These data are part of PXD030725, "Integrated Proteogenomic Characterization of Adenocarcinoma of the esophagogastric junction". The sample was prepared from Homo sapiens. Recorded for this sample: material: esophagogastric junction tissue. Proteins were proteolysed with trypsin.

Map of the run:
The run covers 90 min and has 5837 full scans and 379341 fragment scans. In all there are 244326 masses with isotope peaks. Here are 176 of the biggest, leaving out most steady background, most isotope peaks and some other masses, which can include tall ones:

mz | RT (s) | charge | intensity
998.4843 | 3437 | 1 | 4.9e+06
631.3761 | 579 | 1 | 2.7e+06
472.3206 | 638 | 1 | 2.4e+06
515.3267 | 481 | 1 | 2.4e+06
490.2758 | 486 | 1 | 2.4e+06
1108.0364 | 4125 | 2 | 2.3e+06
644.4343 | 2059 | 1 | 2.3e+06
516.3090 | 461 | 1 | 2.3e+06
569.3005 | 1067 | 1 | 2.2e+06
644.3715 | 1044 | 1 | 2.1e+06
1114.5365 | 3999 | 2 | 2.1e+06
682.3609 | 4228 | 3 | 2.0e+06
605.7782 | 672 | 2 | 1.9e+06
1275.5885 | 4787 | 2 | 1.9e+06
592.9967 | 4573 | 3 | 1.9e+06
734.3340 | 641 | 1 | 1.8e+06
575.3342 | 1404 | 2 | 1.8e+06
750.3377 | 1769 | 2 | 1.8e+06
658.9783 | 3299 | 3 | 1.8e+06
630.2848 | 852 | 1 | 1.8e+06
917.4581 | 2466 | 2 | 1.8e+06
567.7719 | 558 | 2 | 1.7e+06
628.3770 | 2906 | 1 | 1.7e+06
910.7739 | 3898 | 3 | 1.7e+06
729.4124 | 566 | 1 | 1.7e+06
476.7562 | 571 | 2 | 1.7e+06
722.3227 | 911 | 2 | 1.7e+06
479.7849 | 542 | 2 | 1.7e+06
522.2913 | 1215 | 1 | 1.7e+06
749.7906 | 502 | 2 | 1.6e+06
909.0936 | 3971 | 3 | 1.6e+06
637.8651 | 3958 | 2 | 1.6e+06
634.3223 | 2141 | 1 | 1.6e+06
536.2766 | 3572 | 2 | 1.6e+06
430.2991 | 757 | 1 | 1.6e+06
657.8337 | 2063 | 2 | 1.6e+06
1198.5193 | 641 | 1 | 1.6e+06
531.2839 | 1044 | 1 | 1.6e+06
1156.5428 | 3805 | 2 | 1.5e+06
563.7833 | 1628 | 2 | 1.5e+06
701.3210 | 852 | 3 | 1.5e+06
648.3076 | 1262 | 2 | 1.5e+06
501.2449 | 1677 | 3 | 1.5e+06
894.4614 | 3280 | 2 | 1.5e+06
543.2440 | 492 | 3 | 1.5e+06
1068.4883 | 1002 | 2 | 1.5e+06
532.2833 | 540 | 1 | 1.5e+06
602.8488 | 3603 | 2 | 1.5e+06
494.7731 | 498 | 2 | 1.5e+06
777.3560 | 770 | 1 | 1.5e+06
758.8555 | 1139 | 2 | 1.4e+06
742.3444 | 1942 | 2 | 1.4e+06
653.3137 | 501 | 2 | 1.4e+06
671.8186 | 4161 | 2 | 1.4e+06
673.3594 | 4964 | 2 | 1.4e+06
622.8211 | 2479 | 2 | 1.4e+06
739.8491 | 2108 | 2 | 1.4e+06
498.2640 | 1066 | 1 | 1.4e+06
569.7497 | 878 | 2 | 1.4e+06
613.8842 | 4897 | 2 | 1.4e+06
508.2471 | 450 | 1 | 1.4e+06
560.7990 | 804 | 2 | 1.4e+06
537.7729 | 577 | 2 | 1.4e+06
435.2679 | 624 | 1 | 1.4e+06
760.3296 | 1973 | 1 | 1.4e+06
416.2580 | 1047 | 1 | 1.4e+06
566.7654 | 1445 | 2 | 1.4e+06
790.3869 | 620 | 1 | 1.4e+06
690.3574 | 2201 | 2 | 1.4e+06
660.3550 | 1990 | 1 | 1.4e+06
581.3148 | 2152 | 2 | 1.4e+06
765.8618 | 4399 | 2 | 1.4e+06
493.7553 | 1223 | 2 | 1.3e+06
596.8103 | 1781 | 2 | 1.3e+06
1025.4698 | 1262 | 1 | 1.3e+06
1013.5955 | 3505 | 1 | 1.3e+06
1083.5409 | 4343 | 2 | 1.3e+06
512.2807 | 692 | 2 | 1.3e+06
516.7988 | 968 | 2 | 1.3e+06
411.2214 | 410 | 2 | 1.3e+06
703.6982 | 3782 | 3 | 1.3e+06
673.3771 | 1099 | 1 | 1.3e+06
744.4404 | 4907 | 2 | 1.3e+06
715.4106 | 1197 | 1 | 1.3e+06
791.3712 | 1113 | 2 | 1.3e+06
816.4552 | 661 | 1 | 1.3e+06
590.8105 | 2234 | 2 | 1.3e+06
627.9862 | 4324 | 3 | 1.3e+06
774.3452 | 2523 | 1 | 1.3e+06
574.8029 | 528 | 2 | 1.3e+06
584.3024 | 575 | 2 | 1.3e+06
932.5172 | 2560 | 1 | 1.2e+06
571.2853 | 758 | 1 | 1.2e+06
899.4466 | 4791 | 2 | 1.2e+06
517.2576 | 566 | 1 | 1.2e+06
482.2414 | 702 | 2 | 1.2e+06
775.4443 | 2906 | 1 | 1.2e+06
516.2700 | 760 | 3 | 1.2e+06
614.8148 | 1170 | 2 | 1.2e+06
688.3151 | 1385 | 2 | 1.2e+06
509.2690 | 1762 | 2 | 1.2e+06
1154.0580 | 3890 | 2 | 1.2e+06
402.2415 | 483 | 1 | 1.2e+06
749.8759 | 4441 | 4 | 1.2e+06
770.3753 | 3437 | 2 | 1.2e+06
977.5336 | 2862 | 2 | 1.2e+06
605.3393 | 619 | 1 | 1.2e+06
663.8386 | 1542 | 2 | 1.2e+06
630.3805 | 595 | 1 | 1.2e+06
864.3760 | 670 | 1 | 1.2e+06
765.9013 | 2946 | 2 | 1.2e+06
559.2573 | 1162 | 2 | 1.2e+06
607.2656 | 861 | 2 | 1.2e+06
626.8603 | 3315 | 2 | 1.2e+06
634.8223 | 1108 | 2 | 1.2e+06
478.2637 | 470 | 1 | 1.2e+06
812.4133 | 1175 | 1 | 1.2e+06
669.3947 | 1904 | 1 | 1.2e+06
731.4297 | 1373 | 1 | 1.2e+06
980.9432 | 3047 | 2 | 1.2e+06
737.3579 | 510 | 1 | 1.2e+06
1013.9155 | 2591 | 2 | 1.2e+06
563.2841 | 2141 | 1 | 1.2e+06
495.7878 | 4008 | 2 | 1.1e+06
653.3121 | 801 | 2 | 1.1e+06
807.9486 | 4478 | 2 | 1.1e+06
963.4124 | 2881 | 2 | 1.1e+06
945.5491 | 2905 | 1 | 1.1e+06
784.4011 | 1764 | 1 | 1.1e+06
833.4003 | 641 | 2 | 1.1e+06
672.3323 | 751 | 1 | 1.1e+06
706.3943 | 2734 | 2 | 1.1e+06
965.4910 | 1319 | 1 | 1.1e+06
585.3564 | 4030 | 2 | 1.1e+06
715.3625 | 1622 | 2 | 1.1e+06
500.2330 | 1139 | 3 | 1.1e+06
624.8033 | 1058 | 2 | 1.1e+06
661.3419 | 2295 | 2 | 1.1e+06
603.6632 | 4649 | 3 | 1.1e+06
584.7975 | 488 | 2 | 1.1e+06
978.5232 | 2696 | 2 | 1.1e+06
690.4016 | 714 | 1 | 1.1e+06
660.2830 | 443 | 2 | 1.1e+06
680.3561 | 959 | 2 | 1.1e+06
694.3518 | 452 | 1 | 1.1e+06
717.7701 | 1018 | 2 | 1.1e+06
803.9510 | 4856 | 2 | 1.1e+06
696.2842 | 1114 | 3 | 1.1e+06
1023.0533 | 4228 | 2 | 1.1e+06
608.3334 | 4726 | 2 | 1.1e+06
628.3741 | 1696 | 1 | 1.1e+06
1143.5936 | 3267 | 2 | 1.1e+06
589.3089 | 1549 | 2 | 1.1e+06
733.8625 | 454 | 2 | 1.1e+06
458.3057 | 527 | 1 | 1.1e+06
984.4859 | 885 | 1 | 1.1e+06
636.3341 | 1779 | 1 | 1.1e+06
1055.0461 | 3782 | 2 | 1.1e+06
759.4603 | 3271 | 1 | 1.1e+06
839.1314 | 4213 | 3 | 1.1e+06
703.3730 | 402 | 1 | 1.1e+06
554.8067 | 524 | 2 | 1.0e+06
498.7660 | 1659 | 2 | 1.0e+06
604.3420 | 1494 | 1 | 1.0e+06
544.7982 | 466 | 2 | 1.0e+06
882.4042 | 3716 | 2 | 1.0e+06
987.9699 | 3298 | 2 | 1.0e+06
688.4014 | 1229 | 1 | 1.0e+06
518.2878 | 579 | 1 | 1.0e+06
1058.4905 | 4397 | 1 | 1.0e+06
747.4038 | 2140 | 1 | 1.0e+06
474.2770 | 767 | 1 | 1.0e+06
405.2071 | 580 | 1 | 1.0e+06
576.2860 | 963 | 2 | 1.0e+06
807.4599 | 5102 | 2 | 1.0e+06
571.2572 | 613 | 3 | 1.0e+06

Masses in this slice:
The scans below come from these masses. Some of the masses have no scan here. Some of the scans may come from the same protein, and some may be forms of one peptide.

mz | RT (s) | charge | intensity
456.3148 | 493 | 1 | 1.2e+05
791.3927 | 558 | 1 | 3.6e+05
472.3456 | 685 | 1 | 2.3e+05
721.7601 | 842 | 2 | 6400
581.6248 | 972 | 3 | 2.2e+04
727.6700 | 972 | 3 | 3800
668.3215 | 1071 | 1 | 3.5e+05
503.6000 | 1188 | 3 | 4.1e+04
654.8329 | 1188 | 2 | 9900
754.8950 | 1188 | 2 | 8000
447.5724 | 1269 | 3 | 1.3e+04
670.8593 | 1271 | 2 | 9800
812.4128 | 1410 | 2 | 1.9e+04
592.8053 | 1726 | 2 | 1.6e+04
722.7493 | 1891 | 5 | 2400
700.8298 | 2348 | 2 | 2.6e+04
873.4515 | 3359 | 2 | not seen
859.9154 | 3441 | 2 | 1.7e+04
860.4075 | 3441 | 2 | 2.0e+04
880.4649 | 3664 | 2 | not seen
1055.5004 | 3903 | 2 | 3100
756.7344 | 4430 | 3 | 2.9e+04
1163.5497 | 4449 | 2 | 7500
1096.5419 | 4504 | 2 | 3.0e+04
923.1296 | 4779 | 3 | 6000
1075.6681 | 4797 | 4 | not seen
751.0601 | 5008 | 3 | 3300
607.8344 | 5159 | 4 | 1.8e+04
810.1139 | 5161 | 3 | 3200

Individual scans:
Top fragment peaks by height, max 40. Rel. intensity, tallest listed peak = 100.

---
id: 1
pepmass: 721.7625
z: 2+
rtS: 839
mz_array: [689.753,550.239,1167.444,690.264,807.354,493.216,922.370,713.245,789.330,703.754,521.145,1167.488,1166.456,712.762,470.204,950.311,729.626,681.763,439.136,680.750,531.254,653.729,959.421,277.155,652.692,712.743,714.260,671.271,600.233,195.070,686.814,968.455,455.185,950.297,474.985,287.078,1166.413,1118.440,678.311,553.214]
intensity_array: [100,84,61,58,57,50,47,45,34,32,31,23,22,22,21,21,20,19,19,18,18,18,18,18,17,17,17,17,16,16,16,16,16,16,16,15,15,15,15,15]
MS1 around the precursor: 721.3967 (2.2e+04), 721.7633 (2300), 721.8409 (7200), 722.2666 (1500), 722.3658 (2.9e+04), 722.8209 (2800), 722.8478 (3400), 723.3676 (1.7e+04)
Assignments: 493.216 [y_3] | 521.145 [b_4] | 550.239 [y_4] | 678.311 [y_5] | 712.762 [precursor-H2O++] | 713.245 [precursor-NH3++] | 789.330 [y_6-H2O] | 807.354 [y_6] | 922.370 [y_7] | 950.311 [b_8] | 1166.456 [y_9]
Shortlist:
1. M(+15.99)EDEDEQGWC(+57.02)K, probability 99%
Protein: Protein kinase C and casein kinase substrate in neurons protein 2 (PACSIN2, Q9UNF0)

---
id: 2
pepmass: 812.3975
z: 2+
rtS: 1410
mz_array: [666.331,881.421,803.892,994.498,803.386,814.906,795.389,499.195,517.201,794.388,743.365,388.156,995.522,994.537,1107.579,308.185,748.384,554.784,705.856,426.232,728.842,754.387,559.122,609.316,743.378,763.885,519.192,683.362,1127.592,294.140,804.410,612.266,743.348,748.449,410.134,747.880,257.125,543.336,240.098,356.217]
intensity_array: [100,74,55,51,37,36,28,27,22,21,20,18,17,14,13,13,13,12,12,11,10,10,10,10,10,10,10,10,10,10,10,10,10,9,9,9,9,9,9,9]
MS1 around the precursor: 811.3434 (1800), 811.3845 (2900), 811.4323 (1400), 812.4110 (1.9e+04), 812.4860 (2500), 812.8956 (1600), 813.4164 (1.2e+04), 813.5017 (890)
Assignments: 257.125 [internal QQ] | 426.232 [internal LSQP] | 499.195 [b_4-H2O] | 517.201 [b_4] | 609.316 [y_10-H2O++] | 666.331 [y_5] | 743.378 [b_6] | 747.880 [y_12++] | 748.384 [y_12++ isotope] | 794.388 [y_6] | 803.386 [precursor-H2O++] | 803.892 [precursor-NH3++] | 881.421 [y_7] | 994.498 [y_8] | 1107.579 [y_9]
Shortlist:
1. EMQQLLSQPQHER, probability 99%
Protein: TNFAIP3-interacting protein 2 (TNIP2, Q8NFZ5)

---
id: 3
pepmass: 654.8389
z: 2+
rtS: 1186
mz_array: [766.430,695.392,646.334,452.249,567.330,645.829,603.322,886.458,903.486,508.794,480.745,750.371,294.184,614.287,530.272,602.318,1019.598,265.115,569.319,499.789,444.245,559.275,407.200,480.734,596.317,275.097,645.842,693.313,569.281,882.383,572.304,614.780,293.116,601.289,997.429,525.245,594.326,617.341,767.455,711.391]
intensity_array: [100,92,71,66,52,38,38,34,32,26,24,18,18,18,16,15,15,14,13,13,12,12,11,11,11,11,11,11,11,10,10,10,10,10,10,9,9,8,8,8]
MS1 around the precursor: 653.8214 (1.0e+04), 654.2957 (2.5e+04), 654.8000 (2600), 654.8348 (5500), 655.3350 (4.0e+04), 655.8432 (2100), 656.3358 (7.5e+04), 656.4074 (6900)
Assignments: 265.115 [a_2] | 293.116 [b_2] | 452.249 [y_8++] | 508.794 [y_9++] | 525.245 [b_4-H2O] | 559.275 [b_10-NH3++] | 567.330 [y_5] | 614.287 [b_5] | 645.842 [precursor-H2O++] | 646.334 [precursor-NH3++] | 695.392 [y_6] | 766.430 [y_7] | 886.458 [y_8-NH3] | 903.486 [y_8]
Shortlist:
1. EYLHAQGVVHR, probability 99%
Protein: Ribosomal protein S6 kinase alpha-3 (RPS6KA3, P51812)

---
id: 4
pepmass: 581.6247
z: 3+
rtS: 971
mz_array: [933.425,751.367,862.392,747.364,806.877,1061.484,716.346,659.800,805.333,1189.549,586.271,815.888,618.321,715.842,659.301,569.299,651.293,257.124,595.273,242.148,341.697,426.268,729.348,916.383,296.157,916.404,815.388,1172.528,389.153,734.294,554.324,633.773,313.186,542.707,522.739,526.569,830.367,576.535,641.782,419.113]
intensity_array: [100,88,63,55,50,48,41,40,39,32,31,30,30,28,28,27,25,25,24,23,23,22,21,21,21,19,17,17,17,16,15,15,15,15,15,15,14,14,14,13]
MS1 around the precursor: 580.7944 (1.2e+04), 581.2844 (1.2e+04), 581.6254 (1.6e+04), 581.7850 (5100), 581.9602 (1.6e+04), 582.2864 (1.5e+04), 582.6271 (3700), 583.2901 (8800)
Assignments: 313.186 [y_5++] | 341.697 [y_6++] | 554.324 [y_4] | 1061.484 [b_9] | 1172.528 [b_11-NH3] | 1189.549 [b_11]
Shortlist:
1. EDLLQADFEGALKFF, probability 20%
2. NVVLSGGSTMFRDFGR, probability 10%
The fragments do not clearly separate these candidates.
Protein: Rab GTPase-activating protein 1-like (RABGAP1L, Q5R372), if the peptide is right

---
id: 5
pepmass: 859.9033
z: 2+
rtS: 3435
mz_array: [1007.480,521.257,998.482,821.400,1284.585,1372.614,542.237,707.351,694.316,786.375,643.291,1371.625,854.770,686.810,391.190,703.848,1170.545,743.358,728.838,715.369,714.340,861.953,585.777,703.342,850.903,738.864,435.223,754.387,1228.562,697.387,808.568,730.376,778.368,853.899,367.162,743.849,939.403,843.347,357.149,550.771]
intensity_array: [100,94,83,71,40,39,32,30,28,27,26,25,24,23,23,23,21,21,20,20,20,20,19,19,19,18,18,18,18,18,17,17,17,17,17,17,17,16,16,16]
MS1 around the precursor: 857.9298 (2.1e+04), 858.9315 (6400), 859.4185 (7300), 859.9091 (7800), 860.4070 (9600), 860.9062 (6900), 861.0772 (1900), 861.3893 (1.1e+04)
Assignments: 435.223 [b_4] | 521.257 [y_5] | 585.777 [y_10++] | 694.316 [b_7-H2O] | 707.351 [y_7] | 786.375 [y_15++] | 821.400 [y_8] | 850.903 [precursor-H2O++] | 1007.480 [y_9] | 1170.545 [y_10] | 1284.585 [y_12] | 1371.625 [y_13]
Shortlist:
1. FSLSGGYWNSVSDTAK, probability 99%
Protein: Ribosomal protein S6 kinase alpha-3 (RPS6KA3, P51812)

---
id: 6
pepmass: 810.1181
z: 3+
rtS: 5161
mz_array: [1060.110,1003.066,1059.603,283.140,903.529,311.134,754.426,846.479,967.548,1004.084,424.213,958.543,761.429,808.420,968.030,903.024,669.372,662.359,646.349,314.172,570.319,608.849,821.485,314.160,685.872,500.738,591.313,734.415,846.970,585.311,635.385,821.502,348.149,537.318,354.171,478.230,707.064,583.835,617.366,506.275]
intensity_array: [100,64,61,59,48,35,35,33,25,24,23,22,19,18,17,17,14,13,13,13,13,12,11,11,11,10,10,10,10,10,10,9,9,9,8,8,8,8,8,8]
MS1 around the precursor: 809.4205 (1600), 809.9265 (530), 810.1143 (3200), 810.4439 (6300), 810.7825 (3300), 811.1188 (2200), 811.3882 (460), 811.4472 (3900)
Assignments: 283.140 [a_2] | 311.134 [b_2] | 314.172 [internal LAE] | 662.359 [y_11++] | 754.426 [y_13++] | 808.420 [b_7] | 821.485 [y_7] | 846.479 [y_15++] | 903.024 [y_16++] | 958.543 [y_8] | 967.548 [y_17++] | 1003.066 [y_18++] | 1059.603 [y_19++] | 1060.110 [y_19++ isotope]
Shortlist:
1. FYLAELALALDHLHSLGIIYR, probability 99%
Protein: Ribosomal protein S6 kinase alpha-3 (RPS6KA3, P51812) (or a close relative)

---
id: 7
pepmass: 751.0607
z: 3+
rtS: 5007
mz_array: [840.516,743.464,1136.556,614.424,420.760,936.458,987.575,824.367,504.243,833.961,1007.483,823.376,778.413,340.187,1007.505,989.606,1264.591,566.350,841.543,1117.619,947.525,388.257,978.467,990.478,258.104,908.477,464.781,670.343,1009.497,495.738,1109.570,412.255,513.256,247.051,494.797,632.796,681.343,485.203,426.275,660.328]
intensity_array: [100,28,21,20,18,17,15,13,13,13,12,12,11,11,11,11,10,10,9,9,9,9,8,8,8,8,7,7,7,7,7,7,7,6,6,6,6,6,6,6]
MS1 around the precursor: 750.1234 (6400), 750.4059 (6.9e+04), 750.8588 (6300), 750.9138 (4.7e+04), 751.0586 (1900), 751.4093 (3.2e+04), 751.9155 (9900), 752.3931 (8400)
Assignments: 340.187 [internal PEI] | 388.257 [y_3] | 412.255 [y_7-NH3++] | 420.760 [y_7++] | 495.738 [b_9-NH3++] | 504.243 [b_9++] | 566.350 [internal PEIII] | 614.424 [y_5] | 632.796 [b_11++] | 743.464 [y_6] | 823.376 [b_7] | 833.961 [y_14++] | 840.516 [y_7] | 936.458 [b_8] | 947.525 [y_16++] | 987.575 [y_8] | 990.478 [b_9-NH3] | 1007.505 [b_9] | 1264.591 [b_11]
Shortlist:
1. C(+39.99)TIQVTHLAQEFPEIIIQK, probability 70%
Protein: Platelet endothelial cell adhesion molecule (PECAM1, P16284), if the peptide is right

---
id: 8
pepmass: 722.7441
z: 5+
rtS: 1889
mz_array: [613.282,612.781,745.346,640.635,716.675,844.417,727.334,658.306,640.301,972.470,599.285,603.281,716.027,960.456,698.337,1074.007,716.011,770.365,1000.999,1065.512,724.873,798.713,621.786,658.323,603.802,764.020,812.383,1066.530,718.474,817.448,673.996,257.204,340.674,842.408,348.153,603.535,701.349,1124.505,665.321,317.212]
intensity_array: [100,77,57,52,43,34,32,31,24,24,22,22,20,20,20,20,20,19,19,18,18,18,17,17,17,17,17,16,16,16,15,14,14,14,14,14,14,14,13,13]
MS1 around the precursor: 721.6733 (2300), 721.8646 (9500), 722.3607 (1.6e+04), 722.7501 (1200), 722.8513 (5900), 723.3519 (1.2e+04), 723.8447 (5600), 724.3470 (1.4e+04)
Assignments: 640.301 [b_17+++] | 640.635 [b_17+++ isotope] | 658.323 [y_6] | 716.011 [b_19+++] | 727.334 [y_7-H2O] | 745.346 [y_7] | 770.365 [b_20+++] | 844.417 [y_8] | 972.470 [y_9]
Shortlist:
1. NHAMKPINDNKEPLNSDVQYTEVQVSSAESHK, probability 60%
Protein: Platelet endothelial cell adhesion molecule (PECAM1, P16284), if the peptide is right

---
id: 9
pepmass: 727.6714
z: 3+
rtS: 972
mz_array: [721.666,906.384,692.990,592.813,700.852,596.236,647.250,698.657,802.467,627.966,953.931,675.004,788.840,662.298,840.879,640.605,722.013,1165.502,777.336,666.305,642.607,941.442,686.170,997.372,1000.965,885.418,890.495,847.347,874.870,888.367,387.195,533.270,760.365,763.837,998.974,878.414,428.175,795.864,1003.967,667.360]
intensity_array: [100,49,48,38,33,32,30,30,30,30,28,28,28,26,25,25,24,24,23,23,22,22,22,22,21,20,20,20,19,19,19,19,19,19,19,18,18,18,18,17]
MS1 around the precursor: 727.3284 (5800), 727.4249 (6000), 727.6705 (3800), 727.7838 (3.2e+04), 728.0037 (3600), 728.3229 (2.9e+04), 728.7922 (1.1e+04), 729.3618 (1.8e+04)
Assignments: 428.175 [b_4] | 592.813 [y_11++] | 596.236 [b_11++] | 627.966 [y_17+++] | 666.305 [y_18+++] | 698.657 [y_19+++] | 700.852 [y_13++] | 721.666 [precursor-H2O+++] | 760.365 [y_14-H2O++] | 802.467 [y_7] | 847.347 [b_16++] | 888.367 [b_17-NH3++] | 941.442 [y_17++] | 997.372 [b_9] | 998.974 [y_18++]
Shortlist:
1. SPDQSEHTDGHTSVQSVIEK, probability 90%
Protein: TNFAIP3-interacting protein 2 (TNIP2, Q8NFZ5)

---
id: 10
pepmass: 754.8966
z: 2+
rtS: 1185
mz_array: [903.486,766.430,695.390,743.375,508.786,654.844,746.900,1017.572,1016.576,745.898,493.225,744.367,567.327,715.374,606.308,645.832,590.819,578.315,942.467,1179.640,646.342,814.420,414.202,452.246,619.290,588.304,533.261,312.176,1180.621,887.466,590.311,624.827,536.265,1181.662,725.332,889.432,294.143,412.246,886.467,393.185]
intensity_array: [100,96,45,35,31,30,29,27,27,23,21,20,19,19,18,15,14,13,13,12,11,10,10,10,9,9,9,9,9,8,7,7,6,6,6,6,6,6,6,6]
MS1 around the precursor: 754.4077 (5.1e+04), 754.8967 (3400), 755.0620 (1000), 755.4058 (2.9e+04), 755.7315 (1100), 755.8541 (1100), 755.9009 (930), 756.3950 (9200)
Against scan 3, this peptide measures about 200.12 Da heavier. The peaks in common include scan 3's y_5, y_6, y_7, y_8, y_8++ and y_9++. Shifted by that mass: scan 3's b_2 to 493.225 (b_4 here), b_5 to 814.420 (b_7 here).
Assignments: 312.176 [y_2] | 452.246 [y_8++] | 493.225 [b_4] | 508.786 [y_9++] | 567.327 [y_5] | 578.315 [a_5] | 588.304 [b_5-H2O] | 590.311 [y_10++] | 606.308 [b_5] | 645.832 [y_11-H2O++] | 646.342 [y_11-NH3++] | 654.844 [y_11++] | 695.390 [y_6] | 715.374 [a_6] | 743.375 [b_6] | 745.898 [precursor-H2O++] | 766.430 [y_7] | 814.420 [b_7] | 886.467 [y_8-NH3] | 903.486 [y_8] | 942.467 [b_8] | 1016.576 [y_9] | 1017.572 [y_9 isotope] | 1179.640 [y_10] | 1180.621 [b_11-NH3]
Shortlist:
1. TVEYLHAQGVVHR, probability 99%
Protein: Ribosomal protein S6 kinase alpha-3 (RPS6KA3, P51812)

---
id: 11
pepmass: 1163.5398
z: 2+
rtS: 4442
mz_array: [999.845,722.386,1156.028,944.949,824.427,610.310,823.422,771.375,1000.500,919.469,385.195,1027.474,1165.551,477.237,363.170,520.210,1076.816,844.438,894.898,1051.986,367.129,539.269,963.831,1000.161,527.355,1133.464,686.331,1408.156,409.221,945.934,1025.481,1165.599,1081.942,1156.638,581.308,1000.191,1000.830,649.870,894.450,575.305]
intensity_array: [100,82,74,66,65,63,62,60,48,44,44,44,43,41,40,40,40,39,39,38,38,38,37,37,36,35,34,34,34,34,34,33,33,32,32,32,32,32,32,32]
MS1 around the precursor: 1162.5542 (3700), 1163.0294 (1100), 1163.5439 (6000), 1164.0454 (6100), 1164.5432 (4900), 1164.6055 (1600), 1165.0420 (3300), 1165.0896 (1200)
Assignments: 722.386 [b_7] | 771.375 [y_7] | 823.422 [b_8] | 824.427 [b_8 isotope] | 894.898 [y_17++] | 1025.481 [b_10]
Shortlist:
1. GFSFVAITSDDESQAMQTVGVH, probability 50%
Protein: Ribosomal protein S6 kinase alpha-3 (RPS6KA3, P51812), if the peptide is right

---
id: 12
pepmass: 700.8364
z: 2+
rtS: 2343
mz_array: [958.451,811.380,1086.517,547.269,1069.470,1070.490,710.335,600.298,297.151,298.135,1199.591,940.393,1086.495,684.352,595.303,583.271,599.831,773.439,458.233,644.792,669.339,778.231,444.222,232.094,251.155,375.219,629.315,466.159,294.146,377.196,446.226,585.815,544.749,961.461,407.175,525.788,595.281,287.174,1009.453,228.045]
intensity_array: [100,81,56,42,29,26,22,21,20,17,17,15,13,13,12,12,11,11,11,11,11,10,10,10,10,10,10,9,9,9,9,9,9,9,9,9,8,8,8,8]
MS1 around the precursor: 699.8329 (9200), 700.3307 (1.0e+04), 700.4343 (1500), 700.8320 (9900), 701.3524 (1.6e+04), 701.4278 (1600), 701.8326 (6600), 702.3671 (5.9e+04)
Assignments: 287.174 [a_3] | 297.151 [b_3-H2O] | 298.135 [b_3-NH3] | 375.219 [y_3] | 595.303 [y_5] | 600.298 [y_10++] | 710.335 [y_6] | 811.380 [y_7] | 958.451 [y_8] | 1069.470 [y_9-NH3] | 1086.517 [y_9] | 1199.591 [y_10]
Shortlist:
1. NSIQFTDGYEVK, probability 99%
Protein: Ribosomal protein S6 kinase alpha-3 (RPS6KA3, P51812)

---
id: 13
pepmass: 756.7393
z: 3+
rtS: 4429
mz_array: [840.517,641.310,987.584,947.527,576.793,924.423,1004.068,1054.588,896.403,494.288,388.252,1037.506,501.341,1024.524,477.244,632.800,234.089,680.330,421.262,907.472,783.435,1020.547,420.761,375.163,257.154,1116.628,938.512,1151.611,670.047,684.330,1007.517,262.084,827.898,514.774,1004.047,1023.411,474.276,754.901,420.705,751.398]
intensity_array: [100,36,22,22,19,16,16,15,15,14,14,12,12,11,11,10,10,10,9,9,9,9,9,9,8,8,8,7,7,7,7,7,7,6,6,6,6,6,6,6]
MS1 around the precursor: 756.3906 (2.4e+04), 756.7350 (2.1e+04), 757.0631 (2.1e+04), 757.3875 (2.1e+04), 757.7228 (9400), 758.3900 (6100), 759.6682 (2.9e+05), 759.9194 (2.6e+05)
Assignments: 234.089 [a_2] | 262.084 [b_2] | 375.163 [b_3] | 388.252 [y_3] | 420.705 [b_7++] | 420.761 [y_7++] | 421.262 [y_7++ isotope] | 477.244 [b_8++] | 494.288 [y_8++] | 501.341 [y_4] | 576.793 [b_10++] | 632.800 [b_11-NH3++] | 641.310 [b_11++] | 783.435 [y_13++] | 827.898 [b_14++] | 840.517 [y_7] | 938.512 [y_16-H2O++] | 947.527 [y_16++] | 987.584 [y_8] | 1004.068 [y_17++] | 1024.524 [b_9] | 1054.588 [y_18++] | 1116.628 [y_9]
Shortlist:
1. C(+57.02)TIQVTHLAQEFPEIIIQK, probability 99%
Protein: Platelet endothelial cell adhesion molecule (PECAM1, P16284)

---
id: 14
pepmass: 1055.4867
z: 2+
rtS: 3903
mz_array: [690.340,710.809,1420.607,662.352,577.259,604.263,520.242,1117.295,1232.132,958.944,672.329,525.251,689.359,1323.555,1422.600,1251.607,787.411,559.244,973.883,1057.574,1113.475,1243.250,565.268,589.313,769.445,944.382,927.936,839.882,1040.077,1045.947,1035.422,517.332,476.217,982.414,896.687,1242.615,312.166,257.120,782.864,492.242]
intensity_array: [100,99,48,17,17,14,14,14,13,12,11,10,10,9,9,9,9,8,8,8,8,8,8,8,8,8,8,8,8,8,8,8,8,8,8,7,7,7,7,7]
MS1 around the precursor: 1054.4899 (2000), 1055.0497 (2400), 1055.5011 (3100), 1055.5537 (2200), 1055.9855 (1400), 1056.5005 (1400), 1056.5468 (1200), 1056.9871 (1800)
Assignments: 476.217 [y_4] | 492.242 [a_5] | 520.242 [b_5] | 559.244 [b_6-H2O] | 577.259 [b_6] | 604.263 [y_5] | 662.352 [a_7] | 672.329 [b_7-H2O] | 690.340 [b_7] | 710.809 [y_12++] | 787.411 [b_8] | 1323.555 [y_11] | 1420.607 [y_12]
Shortlist:
1. LDFGSGLPPMESQFQGEDR, probability 90%
Protein: Transient receptor potential cation channel subfamily V member 2 (TRPV2, Q9Y5S1)

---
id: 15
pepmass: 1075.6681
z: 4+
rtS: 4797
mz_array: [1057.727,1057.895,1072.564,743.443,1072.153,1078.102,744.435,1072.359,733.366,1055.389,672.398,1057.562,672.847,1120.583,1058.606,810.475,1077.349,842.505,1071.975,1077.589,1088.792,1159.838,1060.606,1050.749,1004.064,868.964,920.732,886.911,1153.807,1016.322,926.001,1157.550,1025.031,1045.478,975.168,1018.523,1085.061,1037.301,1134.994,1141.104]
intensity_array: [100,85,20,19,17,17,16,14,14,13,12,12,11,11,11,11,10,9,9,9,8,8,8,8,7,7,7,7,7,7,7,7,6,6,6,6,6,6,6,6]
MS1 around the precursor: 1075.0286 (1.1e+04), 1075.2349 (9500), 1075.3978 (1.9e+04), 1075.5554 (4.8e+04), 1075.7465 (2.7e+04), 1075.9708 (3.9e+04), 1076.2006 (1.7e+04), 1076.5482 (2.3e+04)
Assignments: none made
Shortlist: no confident match

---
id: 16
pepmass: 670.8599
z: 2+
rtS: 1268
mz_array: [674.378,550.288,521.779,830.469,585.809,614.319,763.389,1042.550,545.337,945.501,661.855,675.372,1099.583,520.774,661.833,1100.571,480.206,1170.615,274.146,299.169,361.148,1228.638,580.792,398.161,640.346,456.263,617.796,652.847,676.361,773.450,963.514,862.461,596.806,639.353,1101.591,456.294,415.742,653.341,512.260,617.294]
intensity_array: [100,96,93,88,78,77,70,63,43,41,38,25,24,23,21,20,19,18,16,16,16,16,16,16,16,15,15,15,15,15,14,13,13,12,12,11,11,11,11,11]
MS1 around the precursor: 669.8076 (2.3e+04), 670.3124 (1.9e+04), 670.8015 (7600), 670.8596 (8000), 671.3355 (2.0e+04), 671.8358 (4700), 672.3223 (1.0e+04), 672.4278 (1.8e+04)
Assignments: 299.169 [b_4] | 415.742 [y_7++] | 521.779 [y_9++] | 545.337 [y_4] | 550.288 [y_10++] | 585.809 [y_11++] | 614.319 [y_12++] | 661.855 [precursor-H2O++] | 674.378 [y_5] | 773.450 [y_6] | 830.469 [y_7] | 945.501 [y_8] | 1042.550 [y_9] | 1099.583 [y_10] | 1170.615 [y_11]
Shortlist:
1. LGAGPDGVEEIKR, probability 99%
Protein: Ribosomal protein S6 kinase alpha-3 (RPS6KA3, P51812)

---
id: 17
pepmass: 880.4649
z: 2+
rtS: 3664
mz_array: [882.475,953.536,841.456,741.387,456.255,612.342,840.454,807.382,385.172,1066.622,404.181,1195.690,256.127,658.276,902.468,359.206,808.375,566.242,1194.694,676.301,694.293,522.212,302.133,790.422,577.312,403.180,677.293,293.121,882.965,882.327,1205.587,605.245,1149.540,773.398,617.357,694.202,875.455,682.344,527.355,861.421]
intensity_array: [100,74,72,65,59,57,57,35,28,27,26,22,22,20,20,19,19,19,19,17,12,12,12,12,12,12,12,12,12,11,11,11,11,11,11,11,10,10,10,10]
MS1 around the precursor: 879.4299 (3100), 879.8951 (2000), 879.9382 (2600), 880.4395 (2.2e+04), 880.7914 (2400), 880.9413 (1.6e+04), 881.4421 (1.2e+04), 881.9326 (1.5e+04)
Assignments: none made
Shortlist: no reliable match

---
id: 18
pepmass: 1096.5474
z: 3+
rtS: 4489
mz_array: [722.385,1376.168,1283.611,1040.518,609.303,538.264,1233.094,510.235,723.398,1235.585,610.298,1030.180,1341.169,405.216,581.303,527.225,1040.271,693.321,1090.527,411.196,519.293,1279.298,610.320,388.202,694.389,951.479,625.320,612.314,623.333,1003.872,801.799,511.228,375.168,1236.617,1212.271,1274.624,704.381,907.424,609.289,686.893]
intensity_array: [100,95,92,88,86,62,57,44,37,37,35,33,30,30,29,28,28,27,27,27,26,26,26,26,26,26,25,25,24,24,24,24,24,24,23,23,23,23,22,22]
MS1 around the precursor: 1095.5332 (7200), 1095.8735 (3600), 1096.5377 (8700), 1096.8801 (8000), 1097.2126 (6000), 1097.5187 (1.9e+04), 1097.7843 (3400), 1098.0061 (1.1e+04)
Assignments: 538.264 [b_5] | 581.303 [a_6] | 609.303 [b_6] | 686.893 [y_12++] | 694.389 [a_7] | 704.381 [b_7-H2O] | 722.385 [b_7] | 1090.527 [precursor-H2O+++] | 1233.094 [y_22++] | 1283.611 [y_23++]
Shortlist:
1. GFSFVAITSDDESQAMQTVGVHSIVQQLHR, probability 60%
Protein: Ribosomal protein S6 kinase alpha-3 (RPS6KA3, P51812), if the peptide is right

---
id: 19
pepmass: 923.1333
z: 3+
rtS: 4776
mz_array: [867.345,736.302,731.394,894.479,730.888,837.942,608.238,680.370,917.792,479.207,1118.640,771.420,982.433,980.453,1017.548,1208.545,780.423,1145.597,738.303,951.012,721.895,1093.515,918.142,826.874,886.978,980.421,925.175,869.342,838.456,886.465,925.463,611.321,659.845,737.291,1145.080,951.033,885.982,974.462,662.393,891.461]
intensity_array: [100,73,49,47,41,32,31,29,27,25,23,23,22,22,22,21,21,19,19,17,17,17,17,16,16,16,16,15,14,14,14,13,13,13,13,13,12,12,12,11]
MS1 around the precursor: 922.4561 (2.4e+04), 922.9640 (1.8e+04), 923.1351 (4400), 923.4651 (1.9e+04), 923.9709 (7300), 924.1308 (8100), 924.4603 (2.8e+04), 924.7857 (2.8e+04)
Assignments: 479.207 [y_4] | 608.238 [y_5] | 662.393 [b_6] | 721.895 [b_14-NH3++] | 736.302 [y_6] | 771.420 [b_15-NH3++] | 867.345 [y_7] | 980.421 [y_8] | 1093.515 [y_9] | 1208.545 [y_10]
Shortlist:
1. LIGQHLNGLGLNQTVDLLMQESGC(+57.02)R at M+1, probability 90%
Protein: WD repeat-containing protein 26 (WDR26, Q9H7D7)

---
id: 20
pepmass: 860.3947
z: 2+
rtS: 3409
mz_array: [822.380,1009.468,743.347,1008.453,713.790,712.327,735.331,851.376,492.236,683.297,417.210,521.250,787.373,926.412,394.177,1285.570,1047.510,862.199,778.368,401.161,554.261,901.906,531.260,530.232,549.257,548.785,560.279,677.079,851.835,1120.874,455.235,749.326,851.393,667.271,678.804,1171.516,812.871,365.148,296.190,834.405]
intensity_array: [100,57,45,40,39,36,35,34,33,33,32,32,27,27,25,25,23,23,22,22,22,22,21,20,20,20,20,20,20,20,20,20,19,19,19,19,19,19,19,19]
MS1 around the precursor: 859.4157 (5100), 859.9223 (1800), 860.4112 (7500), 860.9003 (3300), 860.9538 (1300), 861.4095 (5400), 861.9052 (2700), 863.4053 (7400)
Relative to scan 5, this peptide measures about 0.98 Da heavier. The peaks in common include scan 5's y_5. Shifted by that mass: scan 5's y_8 to 822.380, y_9 to 1008.453, y_10 to 1171.516, y_12 to 1285.570.
Assignments: 417.210 [b_4-H2O] | 492.236 [b_5] | 521.250 [y_5] | 531.260 [b_6-H2O] | 549.257 [b_6] | 712.327 [b_7] | 743.347 [y_14++] | 822.380 [y_8] | 851.393 [precursor-H2O++] | 1008.453 [y_9] | 1171.516 [y_10] | 1285.570 [y_12]
Shortlist:
1. FSLSGGYWN(+0.98)SVSDTAK, probability 85%
Protein: Ribosomal protein S6 kinase alpha-3 (RPS6KA3, P51812)

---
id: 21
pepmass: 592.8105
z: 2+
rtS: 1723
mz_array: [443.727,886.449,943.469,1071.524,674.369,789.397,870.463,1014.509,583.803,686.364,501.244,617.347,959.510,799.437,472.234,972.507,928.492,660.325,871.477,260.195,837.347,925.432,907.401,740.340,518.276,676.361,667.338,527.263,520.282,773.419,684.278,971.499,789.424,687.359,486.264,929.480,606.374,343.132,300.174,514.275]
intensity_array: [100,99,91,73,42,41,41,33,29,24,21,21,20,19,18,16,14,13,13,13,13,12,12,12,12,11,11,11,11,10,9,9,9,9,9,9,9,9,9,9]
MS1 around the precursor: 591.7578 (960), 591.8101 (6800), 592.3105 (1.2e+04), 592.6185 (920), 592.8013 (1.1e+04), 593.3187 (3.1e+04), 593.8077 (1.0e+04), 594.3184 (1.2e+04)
Compared with scan 16, the neutral mass is about 156.10 Da lighter. Shifted by that mass: that scan's y_5 to 518.276 (y_4 here), y_6 to 617.347 (y_5 here), y_7 to 674.369 (y_6 here), y_8 to 789.397 (y_7 here), y_9 to 886.449 (y_8 here).
Assignments: 260.195 [y_2] | 443.727 [y_8++] | 472.234 [y_9++] | 518.276 [y_4] | 527.263 [y_11-H2O++] | 583.803 [precursor-H2O++] | 617.347 [y_5] | 667.338 [b_8] | 674.369 [y_6] | 789.397 [y_7] | 886.449 [y_8] | 907.401 [b_10-H2O] | 925.432 [b_10] | 943.469 [y_9] | 1014.509 [y_10] | 1071.524 [y_11]
Shortlist:
1. LGAGPDGVEEIK, probability 99%
Protein: Ribosomal protein S6 kinase alpha-3 (RPS6KA3, P51812)

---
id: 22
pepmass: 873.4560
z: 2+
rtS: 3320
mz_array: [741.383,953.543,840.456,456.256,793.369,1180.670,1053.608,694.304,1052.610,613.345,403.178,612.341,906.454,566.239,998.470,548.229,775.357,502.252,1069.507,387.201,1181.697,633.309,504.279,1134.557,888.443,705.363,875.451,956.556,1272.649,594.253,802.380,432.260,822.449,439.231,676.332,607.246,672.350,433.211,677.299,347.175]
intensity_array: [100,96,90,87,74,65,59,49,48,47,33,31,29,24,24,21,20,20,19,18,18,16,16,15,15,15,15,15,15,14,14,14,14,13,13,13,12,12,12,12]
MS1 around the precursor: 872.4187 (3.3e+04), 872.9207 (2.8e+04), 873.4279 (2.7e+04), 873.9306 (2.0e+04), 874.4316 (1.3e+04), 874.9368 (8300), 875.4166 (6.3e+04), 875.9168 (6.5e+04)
Assignments: 403.178 [b_4] | 439.231 [y_4-NH3] | 456.256 [y_4] | 504.279 [internal YQVL] | 548.229 [b_5-H2O] | 566.239 [b_5] | 612.341 [y_6] | 694.304 [b_6] | 741.383 [y_7] | 775.357 [b_7-H2O] | 793.369 [b_7] | 822.449 [y_8-H2O] | 840.456 [y_8] | 888.443 [b_8-H2O] | 906.454 [b_8] | 953.543 [y_9] | 1052.610 [y_10] | 1053.608 [y_10 isotope] | 1134.557 [b_10] | 1180.670 [y_11] | 1272.649 [b_12-H2O]
Shortlist:
1. TTAEYQVLVEGVPSPR, probability 99%
Protein: Platelet endothelial cell adhesion molecule (PECAM1, P16284)

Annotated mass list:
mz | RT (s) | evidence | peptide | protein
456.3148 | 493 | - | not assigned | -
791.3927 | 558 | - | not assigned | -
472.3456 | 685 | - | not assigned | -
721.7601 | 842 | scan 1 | M(+15.99)EDEDEQGWC(+57.02)K | PACSIN2
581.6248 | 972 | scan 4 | EDLLQADFEGALKFF (only a guess) | RABGAP1L, if the peptide is right
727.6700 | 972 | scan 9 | SPDQSEHTDGHTSVQSVIEK | TNIP2
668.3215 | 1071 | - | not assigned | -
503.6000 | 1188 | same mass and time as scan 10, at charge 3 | TVEYLHAQGVVHR | RPS6KA3
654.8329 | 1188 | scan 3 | EYLHAQGVVHR | RPS6KA3
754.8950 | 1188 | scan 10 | TVEYLHAQGVVHR | RPS6KA3
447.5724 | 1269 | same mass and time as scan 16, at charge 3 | LGAGPDGVEEIKR | RPS6KA3
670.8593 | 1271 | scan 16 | LGAGPDGVEEIKR | RPS6KA3
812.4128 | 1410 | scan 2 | EMQQLLSQPQHER | TNIP2
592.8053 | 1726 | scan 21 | LGAGPDGVEEIK | RPS6KA3
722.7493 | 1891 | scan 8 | NHAMKPINDNKEPLNSDVQYTEVQVSSAESHK (uncertain) | PECAM1, if the peptide is right
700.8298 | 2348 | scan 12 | NSIQFTDGYEVK | RPS6KA3
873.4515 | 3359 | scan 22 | TTAEYQVLVEGVPSPR | PECAM1
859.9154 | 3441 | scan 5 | FSLSGGYWNSVSDTAK | RPS6KA3
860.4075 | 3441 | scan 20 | FSLSGGYWN(+0.98)SVSDTAK | RPS6KA3
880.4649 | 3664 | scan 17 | not assigned | -
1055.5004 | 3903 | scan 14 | LDFGSGLPPMESQFQGEDR | TRPV2
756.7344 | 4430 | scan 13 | C(+57.02)TIQVTHLAQEFPEIIIQK | PECAM1
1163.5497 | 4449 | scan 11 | GFSFVAITSDDESQAMQTVGVH (uncertain) | RPS6KA3, if the peptide is right
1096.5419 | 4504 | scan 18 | GFSFVAITSDDESQAMQTVGVHSIVQQLHR (uncertain) | RPS6KA3, if the peptide is right
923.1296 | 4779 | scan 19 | LIGQHLNGLGLNQTVDLLMQESGC(+57.02)R at M+1 | WDR26
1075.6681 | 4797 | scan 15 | not assigned | -
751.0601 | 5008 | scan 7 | C(+39.99)TIQVTHLAQEFPEIIIQK (uncertain) | PECAM1, if the peptide is right
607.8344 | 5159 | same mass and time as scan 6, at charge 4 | FYLAELALALDHLHSLGIIYR | RPS6KA3 (or a close relative)
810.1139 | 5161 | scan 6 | FYLAELALALDHLHSLGIIYR | RPS6KA3 (or a close relative)

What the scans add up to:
- Scans 2 and 9: 2 peptides of TNFAIP3-interacting protein 2 (TNIP2, Q8NFZ5). These scans cover residues 107-119 and 186-205 of its 429 residues.
- Scans 3, 5, 6, 10, 12, 16, 20 and 21: 7 peptides of Ribosomal protein S6 kinase alpha-3 (RPS6KA3, P51812). These scans cover residues 172-192, 311-323, 414-425, 526-538 and 638-653 of its 740 residues. 1 of the peptides could also come from a close relative. Scans 11 and 18 may belong here too.
- Scans 13 and 22: 2 peptides of Platelet endothelial cell adhesion molecule (PECAM1, P16284). These scans cover residues 119-134 and 256-274 of its 738 residues. Scans 7 and 8 may belong here too.